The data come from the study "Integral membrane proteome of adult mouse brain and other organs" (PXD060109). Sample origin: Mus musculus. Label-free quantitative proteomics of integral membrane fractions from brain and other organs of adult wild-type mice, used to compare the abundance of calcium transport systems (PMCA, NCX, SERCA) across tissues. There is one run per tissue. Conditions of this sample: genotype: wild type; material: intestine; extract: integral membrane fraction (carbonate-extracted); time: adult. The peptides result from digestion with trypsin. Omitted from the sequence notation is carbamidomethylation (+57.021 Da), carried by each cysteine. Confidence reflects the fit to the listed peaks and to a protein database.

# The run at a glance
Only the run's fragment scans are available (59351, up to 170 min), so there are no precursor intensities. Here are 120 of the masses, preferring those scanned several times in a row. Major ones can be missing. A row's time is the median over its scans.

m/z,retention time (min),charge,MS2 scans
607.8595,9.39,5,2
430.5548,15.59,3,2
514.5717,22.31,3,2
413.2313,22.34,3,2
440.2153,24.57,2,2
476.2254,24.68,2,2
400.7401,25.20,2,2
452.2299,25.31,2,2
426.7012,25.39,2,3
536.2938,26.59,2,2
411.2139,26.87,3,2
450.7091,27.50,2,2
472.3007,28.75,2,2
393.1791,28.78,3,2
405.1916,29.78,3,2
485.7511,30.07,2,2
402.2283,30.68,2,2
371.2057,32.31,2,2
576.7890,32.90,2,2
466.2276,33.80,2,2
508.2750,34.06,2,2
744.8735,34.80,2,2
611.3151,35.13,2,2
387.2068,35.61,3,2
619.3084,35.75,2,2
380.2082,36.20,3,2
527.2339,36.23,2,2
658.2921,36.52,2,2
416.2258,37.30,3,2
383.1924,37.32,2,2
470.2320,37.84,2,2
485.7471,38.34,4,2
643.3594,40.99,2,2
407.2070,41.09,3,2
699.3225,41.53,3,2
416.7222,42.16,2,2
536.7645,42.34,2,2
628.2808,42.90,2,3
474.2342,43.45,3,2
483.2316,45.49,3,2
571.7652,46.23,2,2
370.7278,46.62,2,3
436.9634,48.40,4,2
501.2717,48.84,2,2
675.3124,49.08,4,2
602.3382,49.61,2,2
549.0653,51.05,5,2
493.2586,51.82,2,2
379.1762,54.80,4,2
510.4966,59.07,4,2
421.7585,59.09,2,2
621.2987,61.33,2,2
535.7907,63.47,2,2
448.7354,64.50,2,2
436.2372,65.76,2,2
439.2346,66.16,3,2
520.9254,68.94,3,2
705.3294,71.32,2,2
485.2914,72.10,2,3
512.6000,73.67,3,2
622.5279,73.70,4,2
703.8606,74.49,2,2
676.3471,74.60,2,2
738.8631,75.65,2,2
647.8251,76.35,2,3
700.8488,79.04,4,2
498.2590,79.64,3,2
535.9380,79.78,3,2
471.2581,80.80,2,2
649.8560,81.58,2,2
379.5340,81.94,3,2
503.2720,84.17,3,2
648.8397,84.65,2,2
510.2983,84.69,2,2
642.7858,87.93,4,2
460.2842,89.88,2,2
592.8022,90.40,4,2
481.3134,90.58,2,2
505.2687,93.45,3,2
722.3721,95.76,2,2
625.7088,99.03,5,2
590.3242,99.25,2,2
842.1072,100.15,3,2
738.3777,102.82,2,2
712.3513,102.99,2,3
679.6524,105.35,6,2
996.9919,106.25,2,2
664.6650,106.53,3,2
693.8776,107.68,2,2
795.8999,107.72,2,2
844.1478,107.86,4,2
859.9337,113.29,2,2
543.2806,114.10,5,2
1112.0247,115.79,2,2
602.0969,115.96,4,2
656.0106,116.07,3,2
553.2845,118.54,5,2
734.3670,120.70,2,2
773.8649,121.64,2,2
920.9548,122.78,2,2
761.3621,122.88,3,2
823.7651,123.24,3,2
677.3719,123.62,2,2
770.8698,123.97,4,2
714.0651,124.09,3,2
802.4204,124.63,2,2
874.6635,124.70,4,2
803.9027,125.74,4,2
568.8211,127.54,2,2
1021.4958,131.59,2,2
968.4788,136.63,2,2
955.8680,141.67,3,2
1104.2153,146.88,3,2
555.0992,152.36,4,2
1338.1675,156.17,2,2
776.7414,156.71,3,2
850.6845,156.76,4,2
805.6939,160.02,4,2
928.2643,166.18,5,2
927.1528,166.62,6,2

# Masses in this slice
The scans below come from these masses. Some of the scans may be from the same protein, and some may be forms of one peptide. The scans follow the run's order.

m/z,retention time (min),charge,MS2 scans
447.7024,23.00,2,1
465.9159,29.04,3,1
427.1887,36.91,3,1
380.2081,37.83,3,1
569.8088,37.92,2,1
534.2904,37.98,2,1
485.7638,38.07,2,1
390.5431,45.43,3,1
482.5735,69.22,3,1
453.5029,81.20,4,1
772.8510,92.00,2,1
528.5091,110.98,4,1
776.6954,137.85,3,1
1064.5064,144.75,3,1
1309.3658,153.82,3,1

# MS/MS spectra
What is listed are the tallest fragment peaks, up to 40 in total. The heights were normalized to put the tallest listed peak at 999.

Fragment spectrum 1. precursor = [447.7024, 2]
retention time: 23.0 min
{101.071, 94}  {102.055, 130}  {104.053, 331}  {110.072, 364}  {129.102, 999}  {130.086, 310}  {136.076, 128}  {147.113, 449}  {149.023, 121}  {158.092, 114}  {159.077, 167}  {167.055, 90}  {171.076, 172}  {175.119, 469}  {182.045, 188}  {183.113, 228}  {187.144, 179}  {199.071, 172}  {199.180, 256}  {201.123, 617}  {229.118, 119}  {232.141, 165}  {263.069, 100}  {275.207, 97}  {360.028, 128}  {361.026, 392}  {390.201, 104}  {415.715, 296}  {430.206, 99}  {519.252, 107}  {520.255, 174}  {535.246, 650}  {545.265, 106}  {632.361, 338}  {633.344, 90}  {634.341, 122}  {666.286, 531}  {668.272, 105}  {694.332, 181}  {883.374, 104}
Candidate sequences:
1. EVMSSEGR | 0.95
From: Ras-related protein Rap-2c (Rap2c, Q8BU31)
Fragment assignments: y5 = 535.246; a2 = 201.123; y6 = 666.286; y1 = 175.119; immonium M = 104.053; y2 = 232.141; a1 = 102.055; b2 = 229.118; y1-NH3 = 158.092; y4-H2O = 430.206

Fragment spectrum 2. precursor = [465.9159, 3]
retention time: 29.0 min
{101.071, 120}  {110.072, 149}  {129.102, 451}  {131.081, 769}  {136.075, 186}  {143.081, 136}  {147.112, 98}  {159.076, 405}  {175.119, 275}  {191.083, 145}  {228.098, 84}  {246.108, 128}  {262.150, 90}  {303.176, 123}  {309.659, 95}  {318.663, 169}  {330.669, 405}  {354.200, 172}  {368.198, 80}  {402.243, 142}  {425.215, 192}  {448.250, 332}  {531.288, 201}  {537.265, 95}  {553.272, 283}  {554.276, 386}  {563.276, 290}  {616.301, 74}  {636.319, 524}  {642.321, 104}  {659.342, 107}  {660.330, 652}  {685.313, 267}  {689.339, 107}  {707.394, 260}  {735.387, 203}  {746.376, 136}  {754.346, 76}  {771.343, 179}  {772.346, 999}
Candidate sequences:
1. KAHAELSQEVQR | 0.90
From: N-acetylglucosamine-1-phosphotransferase subunit gamma (Gnptg, Q6S5C2)
Fragment assignments: y1 = 175.119; y4 = 531.288; immonium H = 110.072; y3 = 402.243; y6 = 746.376; y2 = 303.176; immonium Q = 101.071; y5 = 659.342; y5-NH3 = 642.321
Likely co-fragmented peptide: SASMQYSR (2+), giving b2 = 159.076; b3 = 246.108; y2 = 262.150; y3 = 425.215; y4 = 553.272; y6 = 771.343

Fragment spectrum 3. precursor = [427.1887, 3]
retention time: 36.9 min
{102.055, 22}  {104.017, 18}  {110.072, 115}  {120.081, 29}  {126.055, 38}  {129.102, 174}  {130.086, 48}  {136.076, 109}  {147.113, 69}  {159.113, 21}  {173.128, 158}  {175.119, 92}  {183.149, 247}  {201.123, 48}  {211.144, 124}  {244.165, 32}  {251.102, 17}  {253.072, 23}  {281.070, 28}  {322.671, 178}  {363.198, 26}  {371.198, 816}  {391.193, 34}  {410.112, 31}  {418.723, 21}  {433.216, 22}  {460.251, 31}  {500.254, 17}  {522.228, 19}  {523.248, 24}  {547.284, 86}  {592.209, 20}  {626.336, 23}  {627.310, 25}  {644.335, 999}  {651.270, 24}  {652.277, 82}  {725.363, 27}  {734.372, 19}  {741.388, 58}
Candidate sequences: unknown

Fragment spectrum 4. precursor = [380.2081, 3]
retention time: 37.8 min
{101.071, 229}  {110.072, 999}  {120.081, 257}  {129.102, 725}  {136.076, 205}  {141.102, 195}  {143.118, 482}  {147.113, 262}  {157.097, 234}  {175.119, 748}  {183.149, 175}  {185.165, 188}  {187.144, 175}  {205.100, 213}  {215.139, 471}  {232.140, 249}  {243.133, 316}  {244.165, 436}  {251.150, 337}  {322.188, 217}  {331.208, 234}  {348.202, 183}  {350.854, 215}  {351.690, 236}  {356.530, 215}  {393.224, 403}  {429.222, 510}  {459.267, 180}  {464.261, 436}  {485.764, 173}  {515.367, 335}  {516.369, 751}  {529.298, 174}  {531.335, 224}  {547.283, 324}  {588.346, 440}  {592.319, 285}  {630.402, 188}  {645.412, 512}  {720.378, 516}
Candidate sequences:
1. APLHQQAAFR | 0.99
From: Amino acid transporter heavy chain SLC3A1 (Slc3a1, Q91WV7)
Fragment assignments: immonium H = 110.072; y1 = 175.119; y6 = 720.378; y7++ = 429.222; y4 = 464.261; y3 = 393.224; y5 = 592.319; immonium F = 120.081; immonium Q = 101.071; y2 = 322.188; y9+++ = 356.530; a2 = 141.102; int PLH = 348.202; y8++ = 485.764

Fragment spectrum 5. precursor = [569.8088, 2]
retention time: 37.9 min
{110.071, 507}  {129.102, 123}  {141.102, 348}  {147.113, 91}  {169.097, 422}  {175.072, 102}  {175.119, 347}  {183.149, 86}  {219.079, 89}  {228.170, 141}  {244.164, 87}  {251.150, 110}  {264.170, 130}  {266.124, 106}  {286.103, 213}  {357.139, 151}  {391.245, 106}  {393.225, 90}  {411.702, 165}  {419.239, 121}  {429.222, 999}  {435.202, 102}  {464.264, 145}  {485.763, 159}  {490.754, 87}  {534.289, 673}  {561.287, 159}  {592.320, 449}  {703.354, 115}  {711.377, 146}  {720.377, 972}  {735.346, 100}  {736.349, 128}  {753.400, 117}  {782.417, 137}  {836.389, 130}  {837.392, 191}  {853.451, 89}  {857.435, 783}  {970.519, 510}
The same neutral mass as scan 4, at another charge and at about the same time. Shared peaks include that scan's y1, y3, y4, y5, y6, y7++ and y8++.
Candidate sequences:
1. APLHQQAAFR | 0.99
From: Amino acid transporter heavy chain SLC3A1 (Slc3a1, Q91WV7)
Fragment assignments: y7++ = 429.222; y6 = 720.377; y7 = 857.435; y9++ = 534.289; y8 = 970.519; immonium H = 110.071; y5 = 592.320; b2 = 169.097; a2 = 141.102; y1 = 175.119; y8++ = 485.763; y4 = 464.264; b3-H2O = 264.170; b4 = 419.239; y6-NH3 = 703.354; int LH = 251.150; a4 = 391.245; int HQ = 266.124; y3 = 393.225

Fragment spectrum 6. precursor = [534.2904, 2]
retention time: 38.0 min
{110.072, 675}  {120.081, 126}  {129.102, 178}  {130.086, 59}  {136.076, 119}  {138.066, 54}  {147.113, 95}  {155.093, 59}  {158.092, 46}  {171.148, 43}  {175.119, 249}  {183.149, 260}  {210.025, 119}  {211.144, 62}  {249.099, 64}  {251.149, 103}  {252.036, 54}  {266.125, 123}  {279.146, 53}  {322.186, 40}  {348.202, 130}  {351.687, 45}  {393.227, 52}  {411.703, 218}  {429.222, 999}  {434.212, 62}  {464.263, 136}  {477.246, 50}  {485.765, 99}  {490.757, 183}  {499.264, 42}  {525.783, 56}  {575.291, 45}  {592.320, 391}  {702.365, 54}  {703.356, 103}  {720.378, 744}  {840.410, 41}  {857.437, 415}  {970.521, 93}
Relative to scan 4, this peptide measures about 71.04 Da lighter. The peaks in common include that scan's y1, y2, y3, y4, y5, y6, y7++ and y8++.
Candidate sequences:
1. PLHQQAAFR | 0.99
From: Amino acid transporter heavy chain SLC3A1 (Slc3a1, Q91WV7)
Fragment assignments: y7++ = 429.222; y6 = 720.378; immonium H = 110.072; y7 = 857.437; y5 = 592.320; a2 = 183.149; y1 = 175.119; y4 = 464.263; b3 = 348.202; immonium F = 120.081; int HQ = 266.125; int LH = 251.149; y6-NH3 = 703.356; y8++ = 485.765; y8 = 970.521; b2 = 211.144; precursor-NH3++ = 525.783; y3 = 393.227; y8-NH3++ = 477.246; y1-NH3 = 158.092; y5-NH3 = 575.291; y7-NH3 = 840.410; y2 = 322.186

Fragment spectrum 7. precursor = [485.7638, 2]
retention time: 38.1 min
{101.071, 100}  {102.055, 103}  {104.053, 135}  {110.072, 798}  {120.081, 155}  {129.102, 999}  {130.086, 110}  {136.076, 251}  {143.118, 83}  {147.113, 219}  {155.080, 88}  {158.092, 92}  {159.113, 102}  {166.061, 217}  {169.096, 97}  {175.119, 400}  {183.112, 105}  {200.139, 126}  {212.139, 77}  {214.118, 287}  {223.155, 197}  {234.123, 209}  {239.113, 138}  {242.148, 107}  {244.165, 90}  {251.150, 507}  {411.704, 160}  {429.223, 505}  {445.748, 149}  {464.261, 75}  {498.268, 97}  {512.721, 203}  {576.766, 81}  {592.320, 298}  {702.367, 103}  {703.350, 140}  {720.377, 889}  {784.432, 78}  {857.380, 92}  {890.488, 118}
Relative to scan 6, this peptide measures about 97.05 Da lighter. Shared peaks include scan 6's y1, y4, y5, y6 and y7++. Shifted by that mass: scan 6's b3 to 251.150 (b2 here).
Candidate sequences:
1. LHQQAAFR | 0.99
From: Amino acid transporter heavy chain SLC3A1 (Slc3a1, Q91WV7)
Fragment assignments: y6 = 720.377; immonium H = 110.072; b2 = 251.150; y7++ = 429.223; y1 = 175.119; y5 = 592.320; a2 = 223.155; immonium F = 120.081; y6-NH3 = 703.350; immonium Q = 101.071; y1-NH3 = 158.092; y4 = 464.261

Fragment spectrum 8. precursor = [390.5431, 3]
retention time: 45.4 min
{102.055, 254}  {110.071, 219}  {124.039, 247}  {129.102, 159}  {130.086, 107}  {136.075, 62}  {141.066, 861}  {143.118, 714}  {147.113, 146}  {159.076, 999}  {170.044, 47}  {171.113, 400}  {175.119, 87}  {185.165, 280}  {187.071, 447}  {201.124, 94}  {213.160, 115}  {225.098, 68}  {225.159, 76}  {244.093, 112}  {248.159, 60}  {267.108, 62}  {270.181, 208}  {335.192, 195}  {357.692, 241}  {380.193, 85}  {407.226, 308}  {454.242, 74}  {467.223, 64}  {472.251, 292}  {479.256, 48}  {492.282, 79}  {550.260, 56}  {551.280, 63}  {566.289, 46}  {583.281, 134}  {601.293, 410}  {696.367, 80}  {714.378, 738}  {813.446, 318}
Candidate sequences:
1. GEGLVLEHSTK | 0.99
From: Amino acid transporter heavy chain SLC3A1 (Slc3a1, Q91WV7)
Fragment assignments: a2 = 159.076; y6 = 714.378; int GL-CO = 143.118; b2 = 187.071; y5 = 601.293; int GL = 171.113; y7 = 813.446; y7++ = 407.226; y4 = 472.251; int LV-CO = 185.165; immonium E = 102.055; y6++ = 357.692; immonium H = 110.071; int GLV = 270.181; y3 = 335.192; y1-H2O = 129.102; y1 = 147.113; y5-H2O = 583.281; int LV = 213.160; b3 = 244.093; y1-NH3 = 130.086; int LEH = 380.193; y6-H2O = 696.367; y9++ = 492.282; y4-H2O = 454.242; int HS = 225.098; int LEHS = 467.223; int EH = 267.108; y2 = 248.159

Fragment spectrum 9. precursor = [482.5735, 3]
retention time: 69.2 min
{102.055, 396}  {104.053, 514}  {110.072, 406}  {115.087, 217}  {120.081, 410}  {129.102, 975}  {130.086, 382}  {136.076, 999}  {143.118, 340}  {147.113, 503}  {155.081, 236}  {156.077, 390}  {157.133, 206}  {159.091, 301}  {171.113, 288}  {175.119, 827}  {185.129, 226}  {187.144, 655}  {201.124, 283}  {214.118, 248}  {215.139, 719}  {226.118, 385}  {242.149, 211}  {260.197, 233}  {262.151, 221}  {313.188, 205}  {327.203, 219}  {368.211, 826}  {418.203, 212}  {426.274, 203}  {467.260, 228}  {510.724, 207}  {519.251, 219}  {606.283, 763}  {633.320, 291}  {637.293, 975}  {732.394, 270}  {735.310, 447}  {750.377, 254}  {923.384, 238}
Candidate sequences:
1. VAAALPGMESTQDR | 0.99
From: Ras-related protein Rab-6A (Rab6a, P35279)
Fragment assignments: y1 = 175.119; y5 = 606.283; immonium M = 104.053; immonium E = 102.055; a2 = 143.118; b2 = 171.113; int AAA = 214.118; y8 = 923.384; y4 = 519.251; int AAAL = 327.203; y3 = 418.203; b3 = 242.149; y9++ = 510.724; b4 = 313.188; b5 = 426.274

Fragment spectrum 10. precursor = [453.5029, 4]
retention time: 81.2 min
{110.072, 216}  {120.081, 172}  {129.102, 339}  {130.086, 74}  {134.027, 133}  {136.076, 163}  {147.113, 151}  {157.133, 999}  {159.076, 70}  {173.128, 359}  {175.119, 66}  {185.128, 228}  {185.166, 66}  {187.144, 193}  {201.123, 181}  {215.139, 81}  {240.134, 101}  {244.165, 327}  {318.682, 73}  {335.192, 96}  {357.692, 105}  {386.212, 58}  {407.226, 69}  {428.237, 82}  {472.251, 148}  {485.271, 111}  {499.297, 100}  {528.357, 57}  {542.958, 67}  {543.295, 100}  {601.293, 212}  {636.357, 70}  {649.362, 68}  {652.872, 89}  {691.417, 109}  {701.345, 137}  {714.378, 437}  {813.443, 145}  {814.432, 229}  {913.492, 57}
Relative to scan 8, this peptide measures about 641.38 Da heavier. The peaks in common include that scan's y1, y3, y4, y5, y6, y6++, y7 and y7++.
Candidate sequences:
1. AISLEKGEGLVLEHSTK | 0.99
From: Amino acid transporter heavy chain SLC3A1 (Slc3a1, Q91WV7)
Fragment assignments: a2 = 157.133; y6 = 714.378; int IS-CO = 173.128; y1-H2O = 129.102; a3 = 244.165; b2 = 185.128; immonium H = 110.072; y5 = 601.293; int IS = 201.123; y1 = 147.113; y4 = 472.251; y7 = 813.443; y6++ = 357.692; y15+++ isotope = 543.295; y3 = 335.192; y1-NH3 = 130.086; y7++ = 407.226; y12++ = 649.362; y15+++ = 542.958

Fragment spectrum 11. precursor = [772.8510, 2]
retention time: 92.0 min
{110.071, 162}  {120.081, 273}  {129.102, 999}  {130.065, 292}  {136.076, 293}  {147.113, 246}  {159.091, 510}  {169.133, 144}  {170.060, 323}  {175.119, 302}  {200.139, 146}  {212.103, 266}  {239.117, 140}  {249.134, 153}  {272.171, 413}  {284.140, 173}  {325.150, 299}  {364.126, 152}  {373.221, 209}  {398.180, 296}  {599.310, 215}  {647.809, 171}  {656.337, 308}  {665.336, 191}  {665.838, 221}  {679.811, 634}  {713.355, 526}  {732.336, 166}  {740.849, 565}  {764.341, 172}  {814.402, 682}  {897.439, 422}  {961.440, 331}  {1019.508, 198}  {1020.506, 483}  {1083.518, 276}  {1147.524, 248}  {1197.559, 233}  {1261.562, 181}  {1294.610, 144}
Candidate sequences:
1. WPNWM[Oxidation]TGGPETPR | 0.99
From: Amino acid transporter heavy chain SLC3A1 (Slc3a1, Q91WV7)
Fragment assignments: y8 = 814.402; y12++ = 679.811; precursor-CH4SO++ = 740.849; y7 = 713.355; immonium W = 159.091; y9-CH4SO = 897.439; y2 = 272.171; y9 = 961.440; y6 = 656.337; y1 = 175.119; b3 = 398.180; y10-CH4SO = 1083.518; int PN = 212.103; y10 = 1147.524; y11-CH4SO = 1197.559; y5 = 599.310; y3 = 373.221; y11 = 1261.562; b2 = 284.140; precursor-NH3++ = 764.341; y12-CH4SO++ = 647.809; y12-CH4SO = 1294.610

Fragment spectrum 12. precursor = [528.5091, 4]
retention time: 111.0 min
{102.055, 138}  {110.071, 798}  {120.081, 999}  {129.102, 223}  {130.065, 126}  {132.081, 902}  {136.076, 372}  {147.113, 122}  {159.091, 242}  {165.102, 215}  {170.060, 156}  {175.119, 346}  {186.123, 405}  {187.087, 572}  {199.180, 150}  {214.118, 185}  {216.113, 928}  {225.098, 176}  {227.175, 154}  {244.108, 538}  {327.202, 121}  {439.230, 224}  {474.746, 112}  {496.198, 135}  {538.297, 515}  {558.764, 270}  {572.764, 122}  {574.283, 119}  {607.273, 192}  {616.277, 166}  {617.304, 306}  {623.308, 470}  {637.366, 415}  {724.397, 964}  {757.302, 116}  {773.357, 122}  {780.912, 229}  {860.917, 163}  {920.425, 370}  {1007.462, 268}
Candidate sequences:
1. GWFCLLRDDSHSVVYTR | 0.99
From: Amino acid transporter heavy chain SLC3A1 (Slc3a1, Q91WV7)
Fragment assignments: immonium F = 120.081; y6 = 724.397; a2 = 216.113; immonium H = 110.071; b2 = 244.108; y4 = 538.297; y15+++ = 623.308; y5 = 637.366; immonium Y = 136.076; y1 = 175.119; immonium W = 159.091; y13++ = 780.912; y3 = 439.230; int WFCL = 607.273; int SH = 225.098; y14++ = 860.917; int LL = 227.175; int LL-CO = 199.180; y14+++ = 574.283; y8++ = 474.746

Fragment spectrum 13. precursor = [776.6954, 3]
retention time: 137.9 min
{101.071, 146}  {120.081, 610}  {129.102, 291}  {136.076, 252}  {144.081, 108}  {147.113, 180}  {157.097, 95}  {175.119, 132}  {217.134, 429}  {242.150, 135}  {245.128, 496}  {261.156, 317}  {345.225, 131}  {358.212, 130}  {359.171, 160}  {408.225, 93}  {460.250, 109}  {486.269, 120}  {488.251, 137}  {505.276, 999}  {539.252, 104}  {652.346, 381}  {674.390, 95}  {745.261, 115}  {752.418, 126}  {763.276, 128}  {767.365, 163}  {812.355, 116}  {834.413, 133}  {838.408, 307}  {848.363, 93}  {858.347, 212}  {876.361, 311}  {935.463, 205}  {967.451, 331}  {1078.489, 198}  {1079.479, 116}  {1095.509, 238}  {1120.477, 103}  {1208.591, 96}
Candidate sequences:
1. TMM[Oxidation]YYGLPFIQEADFPFNK | 0.60
2. TM[Oxidation]MYYGLPFIQEADFPFNK | 0.40
From: Amino acid transporter heavy chain SLC3A1 (Slc3a1, Q91WV7)
Fragment assignments for the leading candidate: y4 = 505.276; immonium F = 120.081; int PF = 245.128; int PF-CO = 217.134; y5 = 652.346; y8 = 967.451; y2 = 261.156; b7 = 876.361; y7 = 838.408; y1-H2O = 129.102; immonium Y = 136.076; y9 = 1095.509; b7-H2O = 858.347; y9-NH3 = 1078.489; y1 = 147.113; y6 = 767.365; int PFN = 359.171; immonium Q = 101.071; y4-NH3 = 488.251; int IQ = 242.150; int LPF = 358.212; b6 = 763.276; int PFIQ = 486.269; b6-H2O = 745.261; y9-H2O++ = 539.252; b9 = 1120.477; y10 = 1208.591; a7 = 848.363; y3 = 408.225

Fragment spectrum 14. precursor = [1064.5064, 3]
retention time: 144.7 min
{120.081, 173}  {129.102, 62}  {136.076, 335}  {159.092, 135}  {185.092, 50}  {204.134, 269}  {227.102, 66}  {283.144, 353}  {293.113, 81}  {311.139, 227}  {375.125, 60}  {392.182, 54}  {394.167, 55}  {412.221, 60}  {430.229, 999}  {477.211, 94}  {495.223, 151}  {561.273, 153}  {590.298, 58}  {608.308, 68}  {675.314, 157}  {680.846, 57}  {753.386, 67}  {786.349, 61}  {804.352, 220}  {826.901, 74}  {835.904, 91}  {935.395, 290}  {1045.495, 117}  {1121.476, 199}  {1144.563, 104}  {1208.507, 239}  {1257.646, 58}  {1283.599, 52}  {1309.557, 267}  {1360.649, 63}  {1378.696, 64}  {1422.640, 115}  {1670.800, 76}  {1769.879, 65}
Candidate sequences:
1. YFTTIGTLSGHTVYEVITSWMENMPEGK | 0.99
From: Amino acid transporter heavy chain SLC3A1 (Slc3a1, Q91WV7)
Fragment assignments: y4 = 430.229; a2 = 283.144; immonium Y = 136.076; y8 = 935.395; y2 = 204.134; y11 = 1309.557; y10 = 1208.507; b2 = 311.139; y7 = 804.352; y9 = 1121.476; immonium F = 120.081; y6 = 675.314; y5 = 561.273; b4-H2O = 495.223; immonium W = 159.092; y12 = 1422.640; b15++ = 835.904; int YE = 293.113; b15 = 1670.800; b15-H2O++ = 826.901; b5-H2O = 608.308; int PE = 227.102; b16 = 1769.879; b13 = 1378.696; y1-H2O = 129.102; y7-H2O = 786.349; y4-H2O = 412.221; b13-H2O++ = 680.846; y7-NH3++ = 394.167; int VYE = 392.182; y23++ = 1283.599

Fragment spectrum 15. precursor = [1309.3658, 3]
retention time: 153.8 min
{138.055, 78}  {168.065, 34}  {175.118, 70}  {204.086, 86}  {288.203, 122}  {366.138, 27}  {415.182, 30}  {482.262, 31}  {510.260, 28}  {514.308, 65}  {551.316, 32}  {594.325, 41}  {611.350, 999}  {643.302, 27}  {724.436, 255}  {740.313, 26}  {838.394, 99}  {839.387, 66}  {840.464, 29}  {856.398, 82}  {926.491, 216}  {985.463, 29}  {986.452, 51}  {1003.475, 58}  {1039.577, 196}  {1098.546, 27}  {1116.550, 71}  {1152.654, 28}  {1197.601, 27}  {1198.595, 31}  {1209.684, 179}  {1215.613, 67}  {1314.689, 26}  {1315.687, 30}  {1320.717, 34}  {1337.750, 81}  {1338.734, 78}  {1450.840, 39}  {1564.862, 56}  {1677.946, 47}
Candidate sequences:
1. ELDGIDNVFLVVLNFGESSTVLNLQGIISDLPPELR | 0.99
From: Amino acid transporter heavy chain SLC3A1 (Slc3a1, Q91WV7)
Fragment assignments: y5 = 611.350; y6 = 724.436; y8 = 926.491; y9 = 1039.577; y11 = 1209.684; y2 = 288.203; b8-H2O = 838.394; b8 = 856.398; y12 = 1337.750; b10 = 1116.550; y1 = 175.118; b11 = 1215.613; b8-NH3 = 839.387; y4 = 514.308; b9 = 1003.475; y14 = 1564.862; b9-NH3 = 986.452; y15 = 1677.946; y5-NH3 = 594.325; y13 = 1450.840; y12-NH3 = 1320.717; b11-NH3 = 1198.595; b4 = 415.182; b12 isotope = 1315.687; b9-H2O = 985.463; y10 = 1152.654; b5-H2O = 510.260; b11-H2O = 1197.601; b6 = 643.302; b10-H2O = 1098.546; b12 = 1314.689; b7-NH3 = 740.313

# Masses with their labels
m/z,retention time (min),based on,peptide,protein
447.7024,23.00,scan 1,EVMSSEGR,Rap2c
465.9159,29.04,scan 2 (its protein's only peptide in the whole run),KAHAELSQEVQR,Gnptg (rests on one peptide)
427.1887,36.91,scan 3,unknown,-
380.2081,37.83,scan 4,APLHQQAAFR,Slc3a1
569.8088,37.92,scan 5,APLHQQAAFR,Slc3a1
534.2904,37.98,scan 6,PLHQQAAFR,Slc3a1
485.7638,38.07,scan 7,LHQQAAFR,Slc3a1
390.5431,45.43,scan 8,GEGLVLEHSTK,Slc3a1
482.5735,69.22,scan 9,VAAALPGMESTQDR,Rab6a
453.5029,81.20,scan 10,AISLEKGEGLVLEHSTK,Slc3a1
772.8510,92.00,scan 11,WPNWM[Oxidation]TGGPETPR,Slc3a1
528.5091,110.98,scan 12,GWFCLLRDDSHSVVYTR,Slc3a1
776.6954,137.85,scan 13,TMM[Oxidation]YYGLPFIQEADFPFNK (site uncertain),Slc3a1
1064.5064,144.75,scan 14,YFTTIGTLSGHTVYEVITSWMENMPEGK,Slc3a1
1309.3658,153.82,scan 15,ELDGIDNVFLVVLNFGESSTVLNLQGIISDLPPELR,Slc3a1

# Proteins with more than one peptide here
- Scans 4, 5, 6, 7, 8, 10, 11, 12, 13, 14 and 15: 10 peptides of Amino acid transporter heavy chain SLC3A1 (Slc3a1, Q91WV7). These scans cover residues 392-451, 567-619 and 637-663 of its 685 residues.